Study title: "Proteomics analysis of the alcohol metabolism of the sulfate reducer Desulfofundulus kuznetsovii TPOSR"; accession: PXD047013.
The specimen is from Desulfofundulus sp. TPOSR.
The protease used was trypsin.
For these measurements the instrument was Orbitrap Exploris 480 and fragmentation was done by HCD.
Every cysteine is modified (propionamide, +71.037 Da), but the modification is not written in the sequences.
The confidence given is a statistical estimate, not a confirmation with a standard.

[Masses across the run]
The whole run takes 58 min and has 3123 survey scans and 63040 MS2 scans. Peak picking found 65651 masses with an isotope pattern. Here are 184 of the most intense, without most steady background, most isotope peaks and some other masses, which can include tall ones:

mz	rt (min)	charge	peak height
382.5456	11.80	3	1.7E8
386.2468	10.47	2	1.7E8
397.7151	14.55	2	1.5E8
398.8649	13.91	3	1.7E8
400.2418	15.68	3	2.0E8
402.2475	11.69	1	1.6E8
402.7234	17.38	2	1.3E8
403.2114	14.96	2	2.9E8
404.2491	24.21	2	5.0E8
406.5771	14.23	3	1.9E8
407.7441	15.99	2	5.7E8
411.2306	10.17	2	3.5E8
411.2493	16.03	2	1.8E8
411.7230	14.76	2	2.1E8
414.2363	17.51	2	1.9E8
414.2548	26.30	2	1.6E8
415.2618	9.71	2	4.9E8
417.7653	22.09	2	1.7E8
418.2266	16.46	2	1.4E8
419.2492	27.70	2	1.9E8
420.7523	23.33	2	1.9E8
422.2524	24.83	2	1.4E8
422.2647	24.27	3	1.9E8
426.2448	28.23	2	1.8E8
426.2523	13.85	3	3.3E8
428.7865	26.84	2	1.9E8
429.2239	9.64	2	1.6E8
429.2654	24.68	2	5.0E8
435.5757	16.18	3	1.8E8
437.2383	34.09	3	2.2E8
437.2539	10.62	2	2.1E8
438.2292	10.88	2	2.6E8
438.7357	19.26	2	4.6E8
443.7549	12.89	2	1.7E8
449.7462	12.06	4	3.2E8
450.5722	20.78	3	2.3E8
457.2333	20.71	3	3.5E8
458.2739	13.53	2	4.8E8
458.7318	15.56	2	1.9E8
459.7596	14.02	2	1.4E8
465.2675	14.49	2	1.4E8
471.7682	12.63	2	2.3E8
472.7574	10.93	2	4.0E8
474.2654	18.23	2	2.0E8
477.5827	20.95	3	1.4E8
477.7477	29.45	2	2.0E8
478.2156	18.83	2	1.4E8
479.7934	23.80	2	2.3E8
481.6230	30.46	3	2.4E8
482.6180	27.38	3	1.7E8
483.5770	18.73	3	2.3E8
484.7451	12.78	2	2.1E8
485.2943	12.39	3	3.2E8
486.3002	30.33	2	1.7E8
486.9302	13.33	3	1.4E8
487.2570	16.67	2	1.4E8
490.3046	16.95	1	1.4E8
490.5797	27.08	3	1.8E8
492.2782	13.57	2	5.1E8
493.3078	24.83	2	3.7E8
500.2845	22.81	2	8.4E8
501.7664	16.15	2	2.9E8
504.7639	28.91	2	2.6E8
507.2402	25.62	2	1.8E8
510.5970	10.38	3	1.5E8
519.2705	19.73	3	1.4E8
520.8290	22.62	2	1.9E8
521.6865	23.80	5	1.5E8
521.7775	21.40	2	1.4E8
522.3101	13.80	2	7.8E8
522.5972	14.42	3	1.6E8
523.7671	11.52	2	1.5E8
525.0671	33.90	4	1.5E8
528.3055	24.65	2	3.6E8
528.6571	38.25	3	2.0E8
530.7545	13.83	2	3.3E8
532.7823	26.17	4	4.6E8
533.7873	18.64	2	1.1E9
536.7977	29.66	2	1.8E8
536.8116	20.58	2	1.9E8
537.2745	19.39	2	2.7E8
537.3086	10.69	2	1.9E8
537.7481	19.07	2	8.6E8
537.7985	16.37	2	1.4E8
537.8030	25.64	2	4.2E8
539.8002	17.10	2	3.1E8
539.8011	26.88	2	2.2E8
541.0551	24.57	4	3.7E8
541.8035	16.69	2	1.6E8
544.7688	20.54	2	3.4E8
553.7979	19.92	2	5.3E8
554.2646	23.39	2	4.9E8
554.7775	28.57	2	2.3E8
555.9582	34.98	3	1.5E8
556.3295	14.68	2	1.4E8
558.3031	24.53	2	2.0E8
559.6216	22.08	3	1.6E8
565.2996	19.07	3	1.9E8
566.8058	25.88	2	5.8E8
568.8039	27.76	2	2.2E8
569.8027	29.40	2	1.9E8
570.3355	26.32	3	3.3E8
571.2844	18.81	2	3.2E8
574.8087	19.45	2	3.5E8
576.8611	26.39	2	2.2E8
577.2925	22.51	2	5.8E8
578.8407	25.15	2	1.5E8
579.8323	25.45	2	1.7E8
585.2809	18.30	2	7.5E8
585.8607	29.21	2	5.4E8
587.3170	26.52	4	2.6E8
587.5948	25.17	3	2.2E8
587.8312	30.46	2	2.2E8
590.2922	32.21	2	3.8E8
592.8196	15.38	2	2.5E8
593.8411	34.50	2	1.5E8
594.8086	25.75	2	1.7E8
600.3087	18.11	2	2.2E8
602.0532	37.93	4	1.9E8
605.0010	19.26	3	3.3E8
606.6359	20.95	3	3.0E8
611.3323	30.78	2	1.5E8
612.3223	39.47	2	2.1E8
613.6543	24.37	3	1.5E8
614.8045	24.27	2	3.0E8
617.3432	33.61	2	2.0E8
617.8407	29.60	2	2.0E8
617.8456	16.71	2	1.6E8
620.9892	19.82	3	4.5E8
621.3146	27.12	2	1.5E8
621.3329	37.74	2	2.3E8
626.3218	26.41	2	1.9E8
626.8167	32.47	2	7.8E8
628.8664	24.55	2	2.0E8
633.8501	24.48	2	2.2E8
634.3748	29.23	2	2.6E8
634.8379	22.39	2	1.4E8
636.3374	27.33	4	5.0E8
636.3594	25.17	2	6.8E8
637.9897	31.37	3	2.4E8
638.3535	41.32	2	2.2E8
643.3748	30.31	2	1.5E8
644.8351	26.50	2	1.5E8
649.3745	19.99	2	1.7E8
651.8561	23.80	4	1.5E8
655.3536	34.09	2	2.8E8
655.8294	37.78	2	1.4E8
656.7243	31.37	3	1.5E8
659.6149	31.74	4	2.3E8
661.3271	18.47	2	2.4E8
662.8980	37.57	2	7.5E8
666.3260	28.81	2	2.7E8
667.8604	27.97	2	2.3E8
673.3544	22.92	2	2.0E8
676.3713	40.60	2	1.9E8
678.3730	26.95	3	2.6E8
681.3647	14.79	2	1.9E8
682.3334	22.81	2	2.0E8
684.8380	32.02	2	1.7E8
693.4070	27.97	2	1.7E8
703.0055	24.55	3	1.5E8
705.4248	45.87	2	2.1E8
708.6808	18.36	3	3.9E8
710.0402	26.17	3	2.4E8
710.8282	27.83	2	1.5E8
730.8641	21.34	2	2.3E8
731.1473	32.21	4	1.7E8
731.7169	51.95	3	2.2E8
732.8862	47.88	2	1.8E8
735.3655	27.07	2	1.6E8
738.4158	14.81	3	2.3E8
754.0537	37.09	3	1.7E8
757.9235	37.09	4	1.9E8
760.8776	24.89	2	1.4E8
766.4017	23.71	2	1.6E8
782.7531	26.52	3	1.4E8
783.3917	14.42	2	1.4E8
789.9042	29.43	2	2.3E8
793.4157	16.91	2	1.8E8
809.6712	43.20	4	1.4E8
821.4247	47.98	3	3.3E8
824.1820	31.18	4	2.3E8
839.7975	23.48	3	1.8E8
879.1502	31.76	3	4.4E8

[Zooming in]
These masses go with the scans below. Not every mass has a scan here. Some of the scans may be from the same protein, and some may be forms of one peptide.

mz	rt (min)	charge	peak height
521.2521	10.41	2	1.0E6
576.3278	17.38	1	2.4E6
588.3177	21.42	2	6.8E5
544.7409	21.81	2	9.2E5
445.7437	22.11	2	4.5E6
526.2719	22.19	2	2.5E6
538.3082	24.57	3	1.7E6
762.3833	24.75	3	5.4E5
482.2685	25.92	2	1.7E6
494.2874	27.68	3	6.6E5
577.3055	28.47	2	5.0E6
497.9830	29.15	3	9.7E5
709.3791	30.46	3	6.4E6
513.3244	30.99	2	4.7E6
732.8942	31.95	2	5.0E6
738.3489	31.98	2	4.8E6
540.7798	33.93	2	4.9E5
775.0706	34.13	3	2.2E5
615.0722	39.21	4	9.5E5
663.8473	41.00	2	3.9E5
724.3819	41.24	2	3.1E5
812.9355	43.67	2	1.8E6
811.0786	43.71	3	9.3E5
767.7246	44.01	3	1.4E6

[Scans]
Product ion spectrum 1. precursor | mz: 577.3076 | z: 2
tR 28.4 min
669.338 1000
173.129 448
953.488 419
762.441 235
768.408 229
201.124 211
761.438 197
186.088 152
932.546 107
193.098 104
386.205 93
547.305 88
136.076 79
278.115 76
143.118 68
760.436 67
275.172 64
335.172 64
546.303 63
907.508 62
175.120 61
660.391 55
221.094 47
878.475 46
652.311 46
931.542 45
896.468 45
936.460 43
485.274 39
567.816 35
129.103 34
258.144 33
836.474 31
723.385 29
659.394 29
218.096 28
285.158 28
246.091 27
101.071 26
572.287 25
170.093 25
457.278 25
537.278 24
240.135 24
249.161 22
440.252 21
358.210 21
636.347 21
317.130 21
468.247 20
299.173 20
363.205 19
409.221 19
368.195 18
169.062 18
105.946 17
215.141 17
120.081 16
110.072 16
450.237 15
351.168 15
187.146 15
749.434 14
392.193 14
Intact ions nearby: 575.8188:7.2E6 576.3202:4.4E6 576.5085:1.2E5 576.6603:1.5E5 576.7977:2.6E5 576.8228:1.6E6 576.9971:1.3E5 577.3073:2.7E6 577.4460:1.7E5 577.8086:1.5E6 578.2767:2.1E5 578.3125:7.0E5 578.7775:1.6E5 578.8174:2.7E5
Labelled peaks: no assignments
Top candidate: no peptide assigned

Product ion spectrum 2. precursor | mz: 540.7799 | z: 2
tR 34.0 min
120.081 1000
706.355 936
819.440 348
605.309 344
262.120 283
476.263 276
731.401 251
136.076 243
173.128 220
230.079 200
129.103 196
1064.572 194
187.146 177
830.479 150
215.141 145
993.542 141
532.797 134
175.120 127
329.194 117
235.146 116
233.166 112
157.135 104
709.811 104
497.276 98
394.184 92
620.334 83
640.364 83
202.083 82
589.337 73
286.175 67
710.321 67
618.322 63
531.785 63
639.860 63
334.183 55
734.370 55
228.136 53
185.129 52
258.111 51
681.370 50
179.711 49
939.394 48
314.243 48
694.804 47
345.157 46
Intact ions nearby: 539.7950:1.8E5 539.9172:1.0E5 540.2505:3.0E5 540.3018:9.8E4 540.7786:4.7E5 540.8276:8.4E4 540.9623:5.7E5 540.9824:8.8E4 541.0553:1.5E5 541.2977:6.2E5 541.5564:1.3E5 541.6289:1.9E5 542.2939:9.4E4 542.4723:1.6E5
Labelled peaks:
ion	m/z
y1 +R	175.120
y3 +GP	329.194
y4 +F	476.263
y5 +E	605.309
y6 +T	706.355
y7 +L	819.440
b3 +GGF	262.120
LT-CO internal	187.146
LT internal	215.141
Imm-F	120.081
Top candidate: GGFLTEFGPR (prob. 0.99)
Source protein: GntR family transcriptional regulator (SAMN02745219_03013, A0A1M6KZK0, Desulfofundulus thermosubterraneus)

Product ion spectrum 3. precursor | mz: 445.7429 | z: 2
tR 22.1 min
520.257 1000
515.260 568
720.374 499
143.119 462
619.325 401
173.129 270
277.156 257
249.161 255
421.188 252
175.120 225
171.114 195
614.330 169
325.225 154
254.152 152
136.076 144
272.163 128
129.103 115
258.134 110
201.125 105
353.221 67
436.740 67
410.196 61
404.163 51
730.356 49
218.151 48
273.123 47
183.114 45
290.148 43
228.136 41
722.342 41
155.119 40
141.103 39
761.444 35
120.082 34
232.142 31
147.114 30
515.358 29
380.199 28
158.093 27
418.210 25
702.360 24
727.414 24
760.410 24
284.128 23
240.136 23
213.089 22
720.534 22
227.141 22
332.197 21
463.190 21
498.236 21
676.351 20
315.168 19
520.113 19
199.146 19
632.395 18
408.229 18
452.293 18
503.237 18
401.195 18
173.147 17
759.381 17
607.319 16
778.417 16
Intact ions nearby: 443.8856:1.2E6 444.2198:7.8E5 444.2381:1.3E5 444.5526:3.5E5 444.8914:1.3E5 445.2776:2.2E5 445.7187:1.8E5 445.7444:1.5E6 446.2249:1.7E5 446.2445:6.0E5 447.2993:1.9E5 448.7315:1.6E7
Labelled peaks:
ion	m/z
y1 +R	175.120
y2 +D	290.148
y3 +M	421.188
y4 +V	520.257
y5 +V	619.325
y6 +T	720.374
b2 +GL	171.114
b3 +T	272.163
y1-NH3	158.093
y2-NH3	273.123
y3-NH3	404.163
y6-H2O	702.360
y7-H2O^2	408.229
b3-H2O	254.152
b4-H2O	353.221
b5-H2O	452.293
a2	143.119
prec-H2O^2	436.740
TV-CO internal	173.129
TV-H2O internal	183.114
VV internal	199.146
TV internal	201.125
Top candidate: GLTVVMDR (prob. 0.99)
Source protein: CoA-binding domain-containing protein (SAMN02745219_02814, A0A1M6K841, Desulfofundulus thermosubterraneus)

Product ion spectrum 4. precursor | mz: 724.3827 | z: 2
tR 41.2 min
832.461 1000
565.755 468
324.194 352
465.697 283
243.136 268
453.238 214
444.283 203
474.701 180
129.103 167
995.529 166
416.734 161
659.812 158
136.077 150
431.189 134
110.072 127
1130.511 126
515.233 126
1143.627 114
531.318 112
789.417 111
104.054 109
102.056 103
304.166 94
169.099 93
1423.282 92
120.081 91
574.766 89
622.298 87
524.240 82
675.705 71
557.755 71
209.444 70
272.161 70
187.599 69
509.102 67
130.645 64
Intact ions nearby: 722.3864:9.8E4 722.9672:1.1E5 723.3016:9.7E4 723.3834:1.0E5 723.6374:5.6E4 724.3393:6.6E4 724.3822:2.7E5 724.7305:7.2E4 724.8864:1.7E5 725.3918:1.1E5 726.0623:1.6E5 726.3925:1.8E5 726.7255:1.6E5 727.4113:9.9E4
Labelled peaks:
ion	m/z
y4	444.283
y5 +S	531.318
y8 +PGF	832.461
y8^2	416.734
y9 +Y	995.529
b3 +(pyro)-QVL	324.194
b4 +E	453.238
y1-H2O	129.103
LE internal	243.136
Imm-E	102.056
Imm-F	120.081
Imm-Y	136.077
Top candidate: (pyro)-QVLEYPGFSPSLK (prob. 0.90)
Source protein: Tetratricopeptide repeat-containing protein (SAMN02745219_01512, A0A1M6FQ53, Desulfofundulus thermosubterraneus)

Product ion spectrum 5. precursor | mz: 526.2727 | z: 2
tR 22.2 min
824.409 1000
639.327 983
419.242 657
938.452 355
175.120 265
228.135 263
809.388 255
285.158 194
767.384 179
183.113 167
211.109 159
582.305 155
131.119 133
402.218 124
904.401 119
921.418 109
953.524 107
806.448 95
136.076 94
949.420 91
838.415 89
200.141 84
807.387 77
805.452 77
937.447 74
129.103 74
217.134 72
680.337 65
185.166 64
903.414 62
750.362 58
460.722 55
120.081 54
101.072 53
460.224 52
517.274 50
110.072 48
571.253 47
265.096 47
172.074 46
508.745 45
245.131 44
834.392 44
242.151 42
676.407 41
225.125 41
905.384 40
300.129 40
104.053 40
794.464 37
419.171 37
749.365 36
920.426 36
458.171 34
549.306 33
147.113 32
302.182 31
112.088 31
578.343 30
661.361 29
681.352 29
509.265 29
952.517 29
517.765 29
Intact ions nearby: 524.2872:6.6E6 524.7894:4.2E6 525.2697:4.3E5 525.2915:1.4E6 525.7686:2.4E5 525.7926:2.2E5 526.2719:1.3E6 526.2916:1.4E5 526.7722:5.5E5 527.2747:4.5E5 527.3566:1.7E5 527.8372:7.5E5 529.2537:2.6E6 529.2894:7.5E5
Labelled peaks:
ion	m/z
y1 +R	175.120
y3 +PF	419.242
y4 +Y	582.305
y5 +G	639.327
y6 +Q	767.384
y7 +G	824.409
y8 +N	938.452
b2 +LN	228.135
b3 +G	285.158
y3-NH3	402.218
y6-NH3	750.362
y7-NH3	807.387
y8-NH3	921.418
b2-NH3	211.109
a2	200.141
NG internal	172.074
PF-CO internal	217.134
PF internal	245.131
NGQ internal	300.129
Imm-Q	101.072
Imm-R-NH3	112.088
Imm-F	120.081
Imm-Y	136.076
Top candidate: LNGQGYPFR (prob. 0.99)
Source protein: HD domain-containing protein (SAMN02745219_00186, A0A1M6ALR8, Desulfofundulus thermosubterraneus)

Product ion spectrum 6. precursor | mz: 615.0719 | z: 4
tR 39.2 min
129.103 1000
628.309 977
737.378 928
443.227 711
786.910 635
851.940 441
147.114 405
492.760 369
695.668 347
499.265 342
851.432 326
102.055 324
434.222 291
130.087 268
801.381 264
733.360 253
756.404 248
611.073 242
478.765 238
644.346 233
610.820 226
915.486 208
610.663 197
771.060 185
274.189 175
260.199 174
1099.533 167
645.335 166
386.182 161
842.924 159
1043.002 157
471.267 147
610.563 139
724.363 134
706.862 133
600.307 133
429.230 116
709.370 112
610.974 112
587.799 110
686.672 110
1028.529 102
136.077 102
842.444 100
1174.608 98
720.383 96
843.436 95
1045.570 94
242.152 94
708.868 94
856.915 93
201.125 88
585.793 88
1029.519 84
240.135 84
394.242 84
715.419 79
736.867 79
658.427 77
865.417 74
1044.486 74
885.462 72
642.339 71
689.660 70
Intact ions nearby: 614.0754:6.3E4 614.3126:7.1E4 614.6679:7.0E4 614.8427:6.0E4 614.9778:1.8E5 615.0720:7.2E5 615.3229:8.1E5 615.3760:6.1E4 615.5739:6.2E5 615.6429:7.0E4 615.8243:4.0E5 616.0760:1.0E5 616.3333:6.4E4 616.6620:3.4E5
Labelled peaks:
ion	m/z
y1 +K	147.114
y2 +L	260.199
y5 +REL	658.427
y6^2 +E	394.242
y8 +EE	1045.570
y9 +E	1174.608
y9^2	587.799
y10^2 +L	644.346
y11^2 +E	708.868
y12^2 +G	737.378
y13^2 +V	786.910
y14^2 +E	851.432
y15^2 +K	915.486
y15^3	610.663
b3 +RDN	386.182
b4 +L	499.265
b5 +E	628.309
b6 +K	756.404
b7 +E	885.462
b7^2	443.227
b8^2 +V	492.760
b10^2 +GE	585.793
b11^2 +L	642.339
b12^2 +E	706.862
b17^2	1043.002
b17^3	695.668
b18^2 +L	1099.533
b18^3	733.360
b19^3 +L	771.060
y1-H2O	129.103
y1-NH3	130.087
y8-NH3	1028.529
y14-H2O^2	842.444
y14-NH3^2	842.924
b7-H2O^2	434.222
a4	471.267
prec-H2O^4	610.563
prec-NH3^4	610.820
Imm-E	102.055
prec-NH3^4 isotope	611.073
y11^2 isotope	709.370
y14^2 isotope	851.940
Top candidate: RDNLEKEVGELEEEERELLK (prob. 0.99)
Source protein: Tetratricopeptide repeat-containing protein (SAMN02745219_01512, A0A1M6FQ53, Desulfofundulus thermosubterraneus)

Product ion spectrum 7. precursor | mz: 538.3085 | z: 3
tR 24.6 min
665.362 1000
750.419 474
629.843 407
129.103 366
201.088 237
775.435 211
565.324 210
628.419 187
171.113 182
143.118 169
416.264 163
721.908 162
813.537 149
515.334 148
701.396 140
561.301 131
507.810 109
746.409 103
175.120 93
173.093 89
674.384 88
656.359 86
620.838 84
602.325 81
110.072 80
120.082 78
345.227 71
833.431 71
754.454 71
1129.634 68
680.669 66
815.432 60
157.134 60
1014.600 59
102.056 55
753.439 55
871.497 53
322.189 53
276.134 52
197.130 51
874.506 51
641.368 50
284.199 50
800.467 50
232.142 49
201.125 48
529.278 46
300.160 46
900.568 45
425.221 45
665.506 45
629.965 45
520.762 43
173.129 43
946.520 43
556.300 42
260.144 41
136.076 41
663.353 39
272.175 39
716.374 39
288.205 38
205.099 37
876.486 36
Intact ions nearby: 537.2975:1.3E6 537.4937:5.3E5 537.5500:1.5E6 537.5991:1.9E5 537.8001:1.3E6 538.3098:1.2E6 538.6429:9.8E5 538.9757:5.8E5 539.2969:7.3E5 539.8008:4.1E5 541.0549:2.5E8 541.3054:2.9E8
Labelled peaks:
ion	m/z
y1 +R	175.120
y3 +AV	345.227
y4 +A	416.264
y5 +V	515.334
y6 +L	628.419
y8 +GK	813.537
y9 +S	900.568
y10^2 +N	507.810
y11 +D	1129.634
y11^2	565.324
y12^2 +E	629.843
y13^2 +A	665.362
y14^2 +I	721.908
y15^2 +G	750.419
b2 +LG	171.113
b3 +I	284.199
y12-H2O^2	620.838
y13-H2O^2	656.359
a2	143.118
Imm-E	102.056
Top candidate: LGIAEDNSGKLVAAVR (prob. 0.99)
Source protein: MinD superfamily P-loop ATPase, contains an inserted ferredoxin domain (SAMN02745219_02246, A0A1M6I8J5, Desulfofundulus thermosubterraneus)
Probable second peptide in the scan: AEVTLTIDGR (2+, m/z 537.79): b2 201.088, y2 232.142, b3 300.160, y5 561.301, y6 674.384, y7 775.435, y8 874.506

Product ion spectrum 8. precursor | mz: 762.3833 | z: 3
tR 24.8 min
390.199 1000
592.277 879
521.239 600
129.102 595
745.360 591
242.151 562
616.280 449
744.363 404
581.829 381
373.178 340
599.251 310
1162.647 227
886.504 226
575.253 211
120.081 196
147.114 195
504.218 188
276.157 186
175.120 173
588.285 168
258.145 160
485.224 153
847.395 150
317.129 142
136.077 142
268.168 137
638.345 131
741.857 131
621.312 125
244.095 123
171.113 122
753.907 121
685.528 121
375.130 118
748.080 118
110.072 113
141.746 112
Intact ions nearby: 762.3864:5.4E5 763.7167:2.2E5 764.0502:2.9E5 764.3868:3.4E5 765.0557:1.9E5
Labelled peaks: no assignments
Top candidate: unassigned

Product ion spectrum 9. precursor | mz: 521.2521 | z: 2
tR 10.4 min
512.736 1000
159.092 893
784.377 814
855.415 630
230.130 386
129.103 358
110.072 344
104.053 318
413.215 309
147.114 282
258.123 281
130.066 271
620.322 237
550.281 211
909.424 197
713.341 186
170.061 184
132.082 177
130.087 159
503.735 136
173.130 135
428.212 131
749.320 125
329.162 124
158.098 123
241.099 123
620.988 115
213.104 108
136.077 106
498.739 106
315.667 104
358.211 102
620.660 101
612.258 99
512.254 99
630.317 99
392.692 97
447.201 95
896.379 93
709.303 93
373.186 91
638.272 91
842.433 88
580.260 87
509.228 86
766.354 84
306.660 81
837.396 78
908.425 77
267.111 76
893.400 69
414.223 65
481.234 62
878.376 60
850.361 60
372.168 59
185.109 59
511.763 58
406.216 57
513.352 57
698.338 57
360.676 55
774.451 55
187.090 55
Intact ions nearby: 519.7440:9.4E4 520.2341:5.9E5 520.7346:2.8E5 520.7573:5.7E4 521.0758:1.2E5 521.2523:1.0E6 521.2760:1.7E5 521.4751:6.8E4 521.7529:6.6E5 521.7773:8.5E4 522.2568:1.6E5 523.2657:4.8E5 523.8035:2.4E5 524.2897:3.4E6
Labelled peaks:
ion	m/z
y1 +K	147.114
y3 +HE	413.215
y4 +H	550.281
y5 +Y	713.341
y6 +A	784.377
y6^2	392.692
y7 +A	855.415
y7^2	428.212
b2 +WA	258.123
b3 +A	329.162
b6 +YHH	766.354
y1-H2O	129.103
y1-NH3	130.087
y7-H2O	837.396
a2	230.130
prec-H2O^2	512.254
prec-NH3^2	512.736
HE internal	267.111
AYH internal	372.168
AYHH internal	509.228
Imm-H	110.072
Imm-Y	136.077
Imm-W	159.092
Top candidate: WAAYHHEK (prob. 0.99)
Source protein: HD domain-containing protein (SAMN02745219_00186, A0A1M6ALR8, Desulfofundulus thermosubterraneus)

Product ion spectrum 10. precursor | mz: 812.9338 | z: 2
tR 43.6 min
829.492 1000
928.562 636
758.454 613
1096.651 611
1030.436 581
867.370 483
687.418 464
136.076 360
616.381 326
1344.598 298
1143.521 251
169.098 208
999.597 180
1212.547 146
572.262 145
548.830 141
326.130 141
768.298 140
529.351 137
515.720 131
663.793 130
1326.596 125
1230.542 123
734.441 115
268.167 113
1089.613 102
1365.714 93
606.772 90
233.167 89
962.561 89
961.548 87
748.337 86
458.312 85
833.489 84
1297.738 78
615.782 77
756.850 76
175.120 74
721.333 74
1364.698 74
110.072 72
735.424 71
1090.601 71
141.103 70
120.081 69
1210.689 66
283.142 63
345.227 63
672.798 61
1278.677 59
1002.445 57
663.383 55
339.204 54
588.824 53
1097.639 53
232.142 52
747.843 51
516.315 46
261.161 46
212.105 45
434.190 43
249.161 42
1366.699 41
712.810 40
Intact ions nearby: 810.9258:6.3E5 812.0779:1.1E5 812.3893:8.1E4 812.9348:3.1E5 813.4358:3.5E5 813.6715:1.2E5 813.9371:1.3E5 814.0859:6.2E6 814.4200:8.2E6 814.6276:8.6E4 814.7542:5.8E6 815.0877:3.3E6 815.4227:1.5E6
Labelled peaks:
ion	m/z
y1 +R	175.120
y4 +LVE	516.315
y5 +F	663.383
y7 +VA	833.489
y8 +Q	961.548
y9 +Q	1089.613
y12 +SGM	1364.698
b2 +LF	261.161
a2	233.167
Imm-F	120.081
Top candidate: LFSGMQQVAFLVER (prob. 0.90)
Source protein: Tetratricopeptide repeat-containing protein (SAMN02745219_01512, A0A1M6FQ53, Desulfofundulus thermosubterraneus)

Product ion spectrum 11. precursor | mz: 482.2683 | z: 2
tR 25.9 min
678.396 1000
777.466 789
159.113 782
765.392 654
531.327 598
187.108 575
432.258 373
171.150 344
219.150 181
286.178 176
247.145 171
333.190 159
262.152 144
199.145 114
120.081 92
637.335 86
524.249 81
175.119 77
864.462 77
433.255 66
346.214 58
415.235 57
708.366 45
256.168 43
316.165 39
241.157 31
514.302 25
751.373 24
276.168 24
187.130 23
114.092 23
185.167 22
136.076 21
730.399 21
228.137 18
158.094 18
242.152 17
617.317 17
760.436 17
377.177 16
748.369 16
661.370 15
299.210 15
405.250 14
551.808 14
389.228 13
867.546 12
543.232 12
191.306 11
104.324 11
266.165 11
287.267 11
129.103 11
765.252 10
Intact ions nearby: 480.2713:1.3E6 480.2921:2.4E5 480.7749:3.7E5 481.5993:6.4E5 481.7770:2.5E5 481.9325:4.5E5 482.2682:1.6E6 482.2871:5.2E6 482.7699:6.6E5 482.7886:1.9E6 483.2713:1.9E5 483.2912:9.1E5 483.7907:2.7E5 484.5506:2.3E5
Labelled peaks:
ion	m/z
y1 +R	175.119
y2 +S	262.152
y3 +D	377.177
y4 +F	524.249
y5 +L	637.335
y6 +A	708.366
y7 +G	765.392
y8 +V	864.462
b2 +VV	199.145
b3 +G	256.168
y1-NH3	158.094
y7-NH3	748.369
a2	171.150
VGA internal	228.137
GAL internal	242.152
Imm-F	120.081
Top candidate: VVGALFDSR (prob. 0.99)
Source protein: HD domain-containing protein (SAMN02745219_00186, A0A1M6ALR8, Desulfofundulus thermosubterraneus)

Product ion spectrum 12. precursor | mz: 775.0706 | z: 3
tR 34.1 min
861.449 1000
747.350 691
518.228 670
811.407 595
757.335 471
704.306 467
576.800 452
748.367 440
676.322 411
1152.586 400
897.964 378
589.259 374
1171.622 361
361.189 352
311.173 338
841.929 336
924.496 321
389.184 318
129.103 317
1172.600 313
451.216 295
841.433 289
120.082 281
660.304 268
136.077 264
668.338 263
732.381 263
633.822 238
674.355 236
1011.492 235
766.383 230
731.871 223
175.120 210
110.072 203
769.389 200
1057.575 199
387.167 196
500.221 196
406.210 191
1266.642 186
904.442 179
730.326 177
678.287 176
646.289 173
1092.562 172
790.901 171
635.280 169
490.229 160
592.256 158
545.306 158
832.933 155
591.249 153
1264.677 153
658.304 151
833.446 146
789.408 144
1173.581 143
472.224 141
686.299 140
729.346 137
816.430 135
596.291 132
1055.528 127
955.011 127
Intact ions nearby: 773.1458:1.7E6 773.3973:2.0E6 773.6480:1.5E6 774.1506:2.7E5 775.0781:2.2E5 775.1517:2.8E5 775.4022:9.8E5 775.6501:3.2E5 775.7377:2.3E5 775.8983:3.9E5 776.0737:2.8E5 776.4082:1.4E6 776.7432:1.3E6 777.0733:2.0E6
Labelled peaks:
ion	m/z
y1 +R	175.120
y3 +GE	361.189
y5 +AL	545.306
y6 +E	674.355
y7 +H	811.407
y7^2	406.210
y8 +I	924.496
y9 +M	1055.528
y10 +P	1152.586
y10^2	576.800
y11 +N	1266.642
y11^2	633.822
y13^2 +PV	731.871
b5	635.280
b6 +I	748.367
b7 +I	861.449
b9 +PV	1057.575
b10 +N	1171.622
b14-H2O^2	816.430
prec-NH3^3	769.389
PVN internal	311.173
Imm-H	110.072
Imm-Y	136.077
Top candidate: ERGYEIIPVNPMIHEALGER (prob. 0.99)
Source protein: CoA-binding domain-containing protein (SAMN02745219_02814, A0A1M6K841, Desulfofundulus thermosubterraneus)

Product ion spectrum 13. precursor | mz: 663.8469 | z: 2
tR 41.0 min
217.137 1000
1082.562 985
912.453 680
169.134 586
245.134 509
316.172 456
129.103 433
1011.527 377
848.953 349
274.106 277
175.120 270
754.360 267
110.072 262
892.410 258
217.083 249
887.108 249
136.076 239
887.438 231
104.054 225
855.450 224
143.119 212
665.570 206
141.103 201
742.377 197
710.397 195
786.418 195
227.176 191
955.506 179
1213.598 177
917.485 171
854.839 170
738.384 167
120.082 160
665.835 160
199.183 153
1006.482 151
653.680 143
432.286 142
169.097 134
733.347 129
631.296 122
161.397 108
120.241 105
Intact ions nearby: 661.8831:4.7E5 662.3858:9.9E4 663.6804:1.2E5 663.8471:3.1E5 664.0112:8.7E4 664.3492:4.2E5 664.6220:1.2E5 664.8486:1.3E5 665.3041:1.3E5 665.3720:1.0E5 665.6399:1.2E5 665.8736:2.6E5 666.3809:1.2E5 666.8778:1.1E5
Labelled peaks:
ion	m/z
y4	432.286
y6 +MF	710.397
y8 +SD	912.453
y9 +V	1011.527
y10 +A	1082.562
y11 +M	1213.598
b2 +IM	245.134
b3 +A	316.172
y1-H2O	129.103
a2	217.137
Imm-M	104.054
Imm-F	120.082
Top candidate: IMAVSDMFTALK (prob. 0.99)
Source protein: HD domain-containing protein (SAMN02745219_00186, A0A1M6ALR8, Desulfofundulus thermosubterraneus)

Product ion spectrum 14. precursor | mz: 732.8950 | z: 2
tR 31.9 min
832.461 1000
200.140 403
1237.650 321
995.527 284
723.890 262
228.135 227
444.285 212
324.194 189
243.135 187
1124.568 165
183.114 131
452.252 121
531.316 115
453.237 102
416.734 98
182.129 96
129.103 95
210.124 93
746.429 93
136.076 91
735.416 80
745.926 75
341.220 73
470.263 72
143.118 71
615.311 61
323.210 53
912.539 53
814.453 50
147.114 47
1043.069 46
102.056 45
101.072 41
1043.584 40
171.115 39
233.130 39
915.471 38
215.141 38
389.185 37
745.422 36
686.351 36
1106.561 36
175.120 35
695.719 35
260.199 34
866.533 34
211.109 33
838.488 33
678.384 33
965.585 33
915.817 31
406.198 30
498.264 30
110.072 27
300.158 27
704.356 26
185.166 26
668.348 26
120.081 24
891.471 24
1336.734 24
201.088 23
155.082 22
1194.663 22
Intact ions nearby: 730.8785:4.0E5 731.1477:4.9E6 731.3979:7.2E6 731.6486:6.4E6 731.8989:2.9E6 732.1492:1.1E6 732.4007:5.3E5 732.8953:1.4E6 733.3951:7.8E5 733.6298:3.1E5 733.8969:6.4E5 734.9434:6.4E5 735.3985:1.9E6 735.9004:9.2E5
Against scan 4, the neutral mass is about 17.02 Da heavier. Shared peaks include that scan's y4, y5, y8, y8^2 and y9. Shifted by that mass: scan 4's b3 to 341.220, b4 to 470.263.
Labelled peaks:
ion	m/z
y1 +K	147.114
y2 +L	260.199
y4 +PS	444.285
y5 +S	531.316
y6 +F	678.384
y8 +PG	832.461
y8^2	416.734
y9 +Y	995.527
y9^2	498.264
y10 +E	1124.568
y11 +L	1237.650
y12 +V	1336.734
b2 +QV	228.135
b3 +L	341.220
b4 +E	470.263
y1-H2O	129.103
y8-H2O	814.453
y10-H2O	1106.561
b2-H2O	210.124
b2-NH3	211.109
b3-H2O	323.210
b3-NH3	324.194
b4-H2O	452.252
b4-NH3	453.237
b5-H2O	615.311
a1	101.072
a2	200.140
prec-H2O^2	723.890
PG internal	155.082
LE-CO internal	215.141
LE internal	243.135
PGFS internal	389.185
LEY internal	406.198
Imm-E	102.056
Imm-F	120.081
Imm-Y	136.076
Top candidate: QVLEYPGFSPSLK (prob. 0.99)
Source protein: Tetratricopeptide repeat-containing protein (SAMN02745219_01512, A0A1M6FQ53, Desulfofundulus thermosubterraneus)

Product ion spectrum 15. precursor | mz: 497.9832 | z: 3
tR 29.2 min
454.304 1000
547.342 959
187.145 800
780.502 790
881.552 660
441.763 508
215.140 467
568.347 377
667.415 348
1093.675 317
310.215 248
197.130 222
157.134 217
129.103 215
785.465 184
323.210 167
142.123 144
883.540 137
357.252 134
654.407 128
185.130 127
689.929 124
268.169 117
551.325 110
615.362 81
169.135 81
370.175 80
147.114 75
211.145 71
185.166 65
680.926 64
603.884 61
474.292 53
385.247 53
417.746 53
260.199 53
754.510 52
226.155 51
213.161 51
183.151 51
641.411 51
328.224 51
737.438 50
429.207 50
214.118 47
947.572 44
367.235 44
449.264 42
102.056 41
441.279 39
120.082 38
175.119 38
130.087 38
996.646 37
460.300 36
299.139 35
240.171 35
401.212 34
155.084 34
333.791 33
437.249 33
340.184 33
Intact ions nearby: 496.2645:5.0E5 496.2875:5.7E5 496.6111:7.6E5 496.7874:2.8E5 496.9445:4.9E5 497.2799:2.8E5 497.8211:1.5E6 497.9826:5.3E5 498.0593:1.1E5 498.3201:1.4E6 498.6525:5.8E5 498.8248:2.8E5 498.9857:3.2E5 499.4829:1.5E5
Labelled peaks:
ion	m/z
y1 +K	147.114
y2 +L	260.199
y3 +P	357.252
y5 +RQ	641.411
y7 +EL	883.540
y9 +PL	1093.675
y9^2	547.342
y10^2 +I	603.884
y11^2 +T	654.407
y12^2 +A	689.929
b2 +IA	185.130
b10^2	568.347
y1-H2O	129.103
y1-NH3	130.087
y12-H2O^2	680.926
b3-H2O	268.169
a2	157.134
PLELRQ internal	737.438
Imm-E	102.056
Top candidate: IATIPLELRQPLK (prob. 0.99)
Source protein: Tetratricopeptide repeat-containing protein (SAMN02745219_01512, A0A1M6FQ53, Desulfofundulus thermosubterraneus)

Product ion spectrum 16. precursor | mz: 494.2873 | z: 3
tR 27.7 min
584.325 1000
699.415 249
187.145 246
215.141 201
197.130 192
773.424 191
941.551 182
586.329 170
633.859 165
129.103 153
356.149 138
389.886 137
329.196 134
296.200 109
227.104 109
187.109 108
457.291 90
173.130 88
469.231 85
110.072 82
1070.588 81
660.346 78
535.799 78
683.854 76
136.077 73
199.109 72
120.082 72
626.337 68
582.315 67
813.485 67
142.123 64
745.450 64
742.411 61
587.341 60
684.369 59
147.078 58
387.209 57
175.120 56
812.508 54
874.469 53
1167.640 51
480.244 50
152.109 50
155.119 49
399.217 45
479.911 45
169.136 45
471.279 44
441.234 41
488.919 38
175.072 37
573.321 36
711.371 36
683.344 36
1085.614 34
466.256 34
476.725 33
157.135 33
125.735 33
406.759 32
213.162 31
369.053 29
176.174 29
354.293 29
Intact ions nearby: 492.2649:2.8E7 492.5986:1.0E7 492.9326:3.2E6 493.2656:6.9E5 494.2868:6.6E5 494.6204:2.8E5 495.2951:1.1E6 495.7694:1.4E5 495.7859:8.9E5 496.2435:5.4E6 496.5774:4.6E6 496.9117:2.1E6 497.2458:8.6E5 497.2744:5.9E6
Labelled peaks:
ion	m/z
y1 +R	175.120
y3 +PG	329.196
y8	941.551
y8^2	471.279
y9 +E	1070.588
y9^2	535.799
y10 +P	1167.640
y10^2	584.325
y10^3	389.886
y11^2 +V	633.859
b2 +LT	215.141
b2-H2O	197.130
b3-H2O	296.200
a2	187.145
PE-CO internal	199.109
PE internal	227.104
Top candidate: LTVPESILEK(ac)PGR (prob. 0.98)
Source protein: HD domain-containing protein (SAMN02745219_00186, A0A1M6ALR8, Desulfofundulus thermosubterraneus)

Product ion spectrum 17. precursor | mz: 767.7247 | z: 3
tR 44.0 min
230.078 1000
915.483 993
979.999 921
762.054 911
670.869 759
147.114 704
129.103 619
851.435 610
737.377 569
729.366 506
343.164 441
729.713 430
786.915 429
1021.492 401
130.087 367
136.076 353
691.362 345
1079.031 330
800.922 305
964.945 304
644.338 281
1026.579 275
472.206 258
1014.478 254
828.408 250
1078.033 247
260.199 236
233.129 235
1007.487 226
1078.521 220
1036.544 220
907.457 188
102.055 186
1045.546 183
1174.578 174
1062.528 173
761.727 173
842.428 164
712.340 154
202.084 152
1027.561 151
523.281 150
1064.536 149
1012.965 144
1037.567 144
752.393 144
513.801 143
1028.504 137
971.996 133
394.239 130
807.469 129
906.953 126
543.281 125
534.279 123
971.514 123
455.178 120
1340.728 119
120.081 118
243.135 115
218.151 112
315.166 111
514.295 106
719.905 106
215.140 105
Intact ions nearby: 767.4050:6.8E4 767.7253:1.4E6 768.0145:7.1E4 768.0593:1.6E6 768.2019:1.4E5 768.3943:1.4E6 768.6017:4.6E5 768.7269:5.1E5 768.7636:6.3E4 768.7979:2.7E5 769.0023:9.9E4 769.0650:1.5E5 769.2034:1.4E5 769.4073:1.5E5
Compared with scan 6, this peptide measures about 156.11 Da lighter. Shared peaks include scan 6's y1, y2, y6^2, y10^2, y12^2, y13^2, y14^2 and y15^2. Moved by the same mass, divided by the ion's charge: scan 6's b3 to 230.078 (b2 here), b4 to 343.164 (b3 here), b5 to 472.206 (b4 here), b17^2 to 964.945 (b16^2 here), b18^2 to 1021.492 (b17^2 here).
Labelled peaks:
ion	m/z
y1 +K	147.114
y2 +L	260.199
y6^2	394.239
y8 +EE	1045.546
y8^2	523.281
y10^2 +LE	644.338
y12^2 +GE	737.377
y13^2 +V	786.915
y14^2 +E	851.435
y15^2 +K	915.483
y16^2 +E	979.999
y17^2 +L	1036.544
y17^3	691.362
b2 +DN	230.078
b3 +L	343.164
b4 +E	472.206
b7 +KEV	828.408
b9 +GE	1014.478
b16^2	964.945
b17^2 +L	1021.492
b18^2 +L	1078.033
y1-H2O	129.103
y1-NH3	130.087
y14-H2O^2	842.428
b4-NH3	455.178
b17-NH3^2	1012.965
a2	202.084
a3	315.166
prec-H2O^3	761.727
prec-NH3^3	762.054
LE-CO internal	215.140
LE internal	243.135
Imm-E	102.055
Top candidate: DNLEKEVGELEEEERELLK (prob. 0.99)
Source protein: Tetratricopeptide repeat-containing protein (SAMN02745219_01512, A0A1M6FQ53, Desulfofundulus thermosubterraneus)

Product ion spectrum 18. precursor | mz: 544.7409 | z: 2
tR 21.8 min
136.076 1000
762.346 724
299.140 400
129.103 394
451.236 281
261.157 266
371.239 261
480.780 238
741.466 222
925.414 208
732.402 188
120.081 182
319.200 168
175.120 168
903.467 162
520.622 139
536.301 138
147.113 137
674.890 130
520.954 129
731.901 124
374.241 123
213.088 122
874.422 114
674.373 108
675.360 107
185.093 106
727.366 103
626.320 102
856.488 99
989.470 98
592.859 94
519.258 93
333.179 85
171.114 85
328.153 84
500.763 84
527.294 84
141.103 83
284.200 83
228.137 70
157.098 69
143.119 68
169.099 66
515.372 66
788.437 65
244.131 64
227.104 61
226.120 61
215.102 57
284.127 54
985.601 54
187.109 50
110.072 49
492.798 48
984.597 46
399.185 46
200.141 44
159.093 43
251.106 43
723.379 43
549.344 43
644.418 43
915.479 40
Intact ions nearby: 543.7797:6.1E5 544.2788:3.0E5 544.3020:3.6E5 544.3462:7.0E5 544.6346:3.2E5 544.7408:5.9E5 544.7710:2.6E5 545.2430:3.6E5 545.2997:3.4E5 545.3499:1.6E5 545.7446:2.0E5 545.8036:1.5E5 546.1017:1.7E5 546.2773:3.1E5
Labelled peaks:
ion	m/z
y1 +K	147.113
y3 +GE	333.179
y4 +W	519.258
y7 +GGE	762.346
y8 +Y	925.414
y1-H2O	129.103
a2	299.140
Imm-Y	136.076
Imm-W	159.093
Top candidate: YYGGEWGEK (prob. 0.99)
Source protein: Tetratricopeptide repeat-containing protein (SAMN02745219_01512, A0A1M6FQ53, Desulfofundulus thermosubterraneus)

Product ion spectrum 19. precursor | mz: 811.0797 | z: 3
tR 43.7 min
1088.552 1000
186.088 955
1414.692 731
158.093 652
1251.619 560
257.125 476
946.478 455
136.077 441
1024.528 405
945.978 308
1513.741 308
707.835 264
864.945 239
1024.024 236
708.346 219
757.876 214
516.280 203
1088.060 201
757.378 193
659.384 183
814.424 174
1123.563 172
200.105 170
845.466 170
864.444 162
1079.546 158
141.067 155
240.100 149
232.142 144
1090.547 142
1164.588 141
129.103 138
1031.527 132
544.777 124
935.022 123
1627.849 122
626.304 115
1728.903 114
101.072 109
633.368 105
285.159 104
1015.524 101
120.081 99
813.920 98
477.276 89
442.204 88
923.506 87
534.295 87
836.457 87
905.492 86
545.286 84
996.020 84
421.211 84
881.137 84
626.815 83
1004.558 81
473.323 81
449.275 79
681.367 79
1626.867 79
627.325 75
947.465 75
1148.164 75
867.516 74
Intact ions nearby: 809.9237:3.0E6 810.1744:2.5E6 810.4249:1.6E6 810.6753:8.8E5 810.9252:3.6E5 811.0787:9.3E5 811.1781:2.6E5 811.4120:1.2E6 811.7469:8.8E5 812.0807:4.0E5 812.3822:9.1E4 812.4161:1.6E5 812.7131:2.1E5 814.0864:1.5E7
Labelled peaks:
ion	m/z
y2 +GR	232.142
y4 +KL	473.323
y6 +GE	659.384
y7 +W	845.466
y9 +GE	1031.527
y10 +G	1088.552
y10^2	544.777
y11 +Y	1251.619
y11^2	626.304
y12 +Y	1414.692
y12^2	707.835
y13 +V	1513.741
y13^2	757.378
y14^2 +L	813.920
y15^2 +T	864.444
y16^2 +Y	945.978
y18^2 +GV	1024.024
y19^2 +Q	1088.060
y20^2 +A	1123.563
b2 +NA	186.088
b3 +A	257.125
b5 +QG	442.204
y18-NH3^2	1015.524
y19-NH3^2	1079.546
b3-NH3	240.100
a2	158.093
AQ internal	200.105
QGV internal	285.159
GVYT internal	421.211
VYTL internal	477.276
Imm-Q	101.072
Imm-Y	136.077
y13^2 isotope	757.876
y14^2 isotope	814.424
y15^2 isotope	864.945
y16^2 isotope	946.478
y18^2 isotope	1024.528
Top candidate: NAAQGVYTLVYYGGEWGEKLGR (prob. 0.99)
Source protein: Tetratricopeptide repeat-containing protein (SAMN02745219_01512, A0A1M6FQ53, Desulfofundulus thermosubterraneus)

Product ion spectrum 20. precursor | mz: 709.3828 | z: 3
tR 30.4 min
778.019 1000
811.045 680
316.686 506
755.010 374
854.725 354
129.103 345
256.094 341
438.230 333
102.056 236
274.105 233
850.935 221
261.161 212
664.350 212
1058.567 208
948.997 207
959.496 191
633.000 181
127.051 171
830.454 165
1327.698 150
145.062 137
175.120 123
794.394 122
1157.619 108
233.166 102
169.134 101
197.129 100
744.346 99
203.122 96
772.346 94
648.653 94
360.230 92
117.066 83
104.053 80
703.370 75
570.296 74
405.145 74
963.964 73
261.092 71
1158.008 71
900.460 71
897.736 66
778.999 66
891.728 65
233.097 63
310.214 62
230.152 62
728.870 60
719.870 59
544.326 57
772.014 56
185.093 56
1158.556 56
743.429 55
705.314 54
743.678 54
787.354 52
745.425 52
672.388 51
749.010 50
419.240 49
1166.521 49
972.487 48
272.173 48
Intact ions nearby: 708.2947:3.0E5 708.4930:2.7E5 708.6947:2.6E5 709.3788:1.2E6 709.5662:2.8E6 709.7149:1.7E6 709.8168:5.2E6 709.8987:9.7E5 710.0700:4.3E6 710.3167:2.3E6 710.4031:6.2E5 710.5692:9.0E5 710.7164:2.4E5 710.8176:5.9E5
Labelled peaks:
ion	m/z
y1 +R	175.120
y6	745.425
y11	1327.698
y11^2	664.350
y12^2 +E	728.870
y13^2 +M	794.394
y14^2 +L	850.935
y16^2 +PV	948.997
y16^3	633.000
b2 +KT	230.152
b10^2	570.296
y12-H2O^2	719.870
Imm-E	102.056
Imm-M	104.053
Top candidate: KTPVLMEPDQELDKIVDR (prob. 0.99)
Source protein: Tetratricopeptide repeat-containing protein (SAMN02745219_01512, A0A1M6FQ53, Desulfofundulus thermosubterraneus)

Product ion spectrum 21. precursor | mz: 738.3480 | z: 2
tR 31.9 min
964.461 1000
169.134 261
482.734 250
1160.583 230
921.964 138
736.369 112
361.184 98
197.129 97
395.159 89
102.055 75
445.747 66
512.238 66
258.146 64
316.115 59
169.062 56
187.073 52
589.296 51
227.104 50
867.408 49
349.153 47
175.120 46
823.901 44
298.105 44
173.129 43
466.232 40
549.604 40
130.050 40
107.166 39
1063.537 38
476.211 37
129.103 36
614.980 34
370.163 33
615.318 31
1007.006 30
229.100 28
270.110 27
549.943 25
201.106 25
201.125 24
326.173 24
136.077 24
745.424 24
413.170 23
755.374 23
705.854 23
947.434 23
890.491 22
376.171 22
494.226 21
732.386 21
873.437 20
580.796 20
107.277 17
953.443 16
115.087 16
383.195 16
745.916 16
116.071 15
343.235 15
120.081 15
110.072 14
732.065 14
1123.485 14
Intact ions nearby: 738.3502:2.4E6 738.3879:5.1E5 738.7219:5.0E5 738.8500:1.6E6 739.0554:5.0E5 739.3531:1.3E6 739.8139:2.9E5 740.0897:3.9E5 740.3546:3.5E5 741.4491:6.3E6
Labelled peaks:
ion	m/z
y1 +R	175.120
y3 +GE	361.184
y4 +D	476.211
y5 +I	589.296
y6 +F	736.369
y7 +M	867.408
y8 +P	964.461
y8^2	482.734
y9 +V	1063.537
y10 +P	1160.583
y10^2	580.796
b2 +EG	187.073
b3 +E	316.115
b4 +P	413.170
b5 +V	512.238
y8-NH3	947.434
b2-H2O	169.062
b3-H2O	298.105
b4-H2O	395.159
b5-H2O	494.226
a1	102.055
PV-CO internal	169.134
PV internal	197.129
PM-CO internal	201.106
EP internal	227.104
PM internal	229.100
EPV internal	326.173
PMF internal	376.171
GEPV internal	383.195
Imm-F	120.081
Top candidate: EGEPVPMFIDGER (prob. 0.99)
Source protein: Tetratricopeptide repeat-containing protein (SAMN02745219_01512, A0A1M6FQ53, Desulfofundulus thermosubterraneus)

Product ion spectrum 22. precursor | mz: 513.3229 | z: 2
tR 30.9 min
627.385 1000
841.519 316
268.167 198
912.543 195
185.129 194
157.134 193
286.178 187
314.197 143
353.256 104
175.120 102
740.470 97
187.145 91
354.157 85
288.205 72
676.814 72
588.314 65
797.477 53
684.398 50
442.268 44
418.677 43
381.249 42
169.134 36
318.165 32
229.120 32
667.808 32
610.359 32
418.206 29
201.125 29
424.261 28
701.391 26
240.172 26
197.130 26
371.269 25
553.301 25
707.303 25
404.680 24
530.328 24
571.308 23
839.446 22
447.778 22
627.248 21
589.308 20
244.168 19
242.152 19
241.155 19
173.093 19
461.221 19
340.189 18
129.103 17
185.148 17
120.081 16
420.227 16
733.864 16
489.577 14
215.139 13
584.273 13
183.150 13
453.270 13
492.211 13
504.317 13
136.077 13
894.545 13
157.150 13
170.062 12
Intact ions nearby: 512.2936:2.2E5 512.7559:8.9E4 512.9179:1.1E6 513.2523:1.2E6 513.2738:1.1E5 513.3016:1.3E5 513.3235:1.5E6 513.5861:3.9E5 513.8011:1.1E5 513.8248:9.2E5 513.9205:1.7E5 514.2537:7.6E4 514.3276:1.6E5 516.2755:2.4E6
Compared with scan 15, the neutral mass is about 466.30 Da lighter. Shared peaks include that scan's b2. Moved by the same mass, divided by the ion's charge: scan 15's y5 to 175.120 (y1 here), y9 to 627.385 (y5 here), y9^2 to 314.197 (y5^2 here).
Labelled peaks:
ion	m/z
y1 +R	175.120
y2 +L	288.205
y4 +LE	530.328
y5 +P	627.385
y5^2	314.197
y6 +I	740.470
y7 +T	841.519
b2 +IA	185.129
b3 +T	286.178
y5-NH3	610.359
y8-H2O	894.545
y8-H2O^2	447.778
b3-H2O	268.167
b4-H2O	381.249
a2	157.134
prec-H2O^2	504.317
AT internal	173.093
TI-CO internal	187.145
TI-H2O internal	197.130
TI internal	215.139
PLE internal	340.189
IPLE internal	453.270
Top candidate: IATIPLELR (prob. 0.99)
Source protein: Tetratricopeptide repeat-containing protein (SAMN02745219_01512, A0A1M6FQ53, Desulfofundulus thermosubterraneus)

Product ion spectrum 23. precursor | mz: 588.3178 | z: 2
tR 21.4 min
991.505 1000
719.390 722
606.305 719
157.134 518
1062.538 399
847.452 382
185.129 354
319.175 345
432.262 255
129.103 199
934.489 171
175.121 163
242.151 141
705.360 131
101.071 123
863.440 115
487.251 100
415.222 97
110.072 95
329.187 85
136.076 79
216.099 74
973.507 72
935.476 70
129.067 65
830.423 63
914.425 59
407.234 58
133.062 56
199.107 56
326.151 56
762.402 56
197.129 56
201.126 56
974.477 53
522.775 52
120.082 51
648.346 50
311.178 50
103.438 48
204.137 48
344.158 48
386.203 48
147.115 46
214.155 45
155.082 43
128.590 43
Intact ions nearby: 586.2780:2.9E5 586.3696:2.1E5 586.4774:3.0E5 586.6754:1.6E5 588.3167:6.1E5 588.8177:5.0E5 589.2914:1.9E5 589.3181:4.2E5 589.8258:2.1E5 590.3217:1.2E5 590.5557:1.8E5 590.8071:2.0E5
Labelled peaks:
ion	m/z
y1 +R	175.121
y3 +GS	319.175
y4 +L	432.262
y5 +C	606.305
y6 +L	719.390
y7 +Q	847.452
y8 +S	934.489
y9 +G	991.505
y10 +A	1062.538
b2 +LA	185.129
b3 +G	242.151
b4 +S	329.187
y7-NH3	830.423
y7-H2O^2	415.222
y9-H2O	973.507
y9-NH3	974.477
y9-H2O^2	487.251
y10-H2O^2	522.775
b4-H2O	311.178
a2	157.134
a3	214.155
AG internal	129.067
SQ internal	216.099
AGSQ internal	344.158
Imm-Q	101.071
Top candidate: LAGSQLCLGSR (prob. 0.99)
Source protein: HD domain-containing protein (SAMN02745219_00186, A0A1M6ALR8, Desulfofundulus thermosubterraneus)

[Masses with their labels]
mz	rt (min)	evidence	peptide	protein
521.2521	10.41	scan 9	WAAYHHEK	HD domain-containing protein (A0A1M6ALR8)
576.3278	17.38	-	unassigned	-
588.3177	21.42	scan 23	LAGSQLCLGSR	HD domain-containing protein (A0A1M6ALR8)
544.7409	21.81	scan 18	YYGGEWGEK	Tetratricopeptide repeat-containing protein (A0A1M6FQ53)
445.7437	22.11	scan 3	GLTVVMDR	CoA-binding domain-containing protein (A0A1M6K841)
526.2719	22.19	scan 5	LNGQGYPFR	HD domain-containing protein (A0A1M6ALR8)
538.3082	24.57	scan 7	LGIAEDNSGKLVAAVR	MinD superfamily P-loop ATPase, contains an inserted ferredoxin domain (A0A1M6I8J5)
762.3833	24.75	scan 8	unassigned	-
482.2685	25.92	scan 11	VVGALFDSR	HD domain-containing protein (A0A1M6ALR8)
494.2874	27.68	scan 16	LTVPESILEK(ac)PGR	HD domain-containing protein (A0A1M6ALR8)
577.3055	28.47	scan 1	unassigned	-
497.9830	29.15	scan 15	IATIPLELRQPLK	Tetratricopeptide repeat-containing protein (A0A1M6FQ53)
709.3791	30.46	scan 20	KTPVLMEPDQELDKIVDR	Tetratricopeptide repeat-containing protein (A0A1M6FQ53)
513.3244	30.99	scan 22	IATIPLELR	Tetratricopeptide repeat-containing protein (A0A1M6FQ53)
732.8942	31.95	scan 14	QVLEYPGFSPSLK	Tetratricopeptide repeat-containing protein (A0A1M6FQ53)
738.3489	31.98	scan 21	EGEPVPMFIDGER	Tetratricopeptide repeat-containing protein (A0A1M6FQ53)
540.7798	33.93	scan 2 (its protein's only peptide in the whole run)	GGFLTEFGPR	GntR family transcriptional regulator (A0A1M6KZK0) (rests on one peptide)
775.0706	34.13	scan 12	ERGYEIIPVNPMIHEALGER	CoA-binding domain-containing protein (A0A1M6K841)
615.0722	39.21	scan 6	RDNLEKEVGELEEEERELLK	Tetratricopeptide repeat-containing protein (A0A1M6FQ53)
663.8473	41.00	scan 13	IMAVSDMFTALK	HD domain-containing protein (A0A1M6ALR8)
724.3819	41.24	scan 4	(pyro)-QVLEYPGFSPSLK	Tetratricopeptide repeat-containing protein (A0A1M6FQ53)
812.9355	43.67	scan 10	LFSGMQQVAFLVER	Tetratricopeptide repeat-containing protein (A0A1M6FQ53)
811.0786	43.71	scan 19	NAAQGVYTLVYYGGEWGEKLGR	Tetratricopeptide repeat-containing protein (A0A1M6FQ53)
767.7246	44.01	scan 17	DNLEKEVGELEEEERELLK	Tetratricopeptide repeat-containing protein (A0A1M6FQ53)

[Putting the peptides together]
- Scans 3 and 12: 2 peptides of CoA-binding domain-containing protein (SAMN02745219_02814, A0A1M6K841, Desulfofundulus thermosubterraneus). These scans cover residues 42-61 and 120-127 of its 141 residues.
- Scans 4, 6, 10, 14, 15, 17, 18, 19, 20, 21 and 22: 10 peptides of Tetratricopeptide repeat-containing protein (SAMN02745219_01512, A0A1M6FQ53, Desulfofundulus thermosubterraneus). These scans cover residues 191-204, 261-295, 310-322, 329-346, 531-550 and 610-622 of its 627 residues.
- Scans 5, 9, 11, 13, 16 and 23: 6 peptides of HD domain-containing protein (SAMN02745219_00186, A0A1M6ALR8, Desulfofundulus thermosubterraneus). These scans cover residues 270-282, 314-353 and 384-392 of its 412 residues.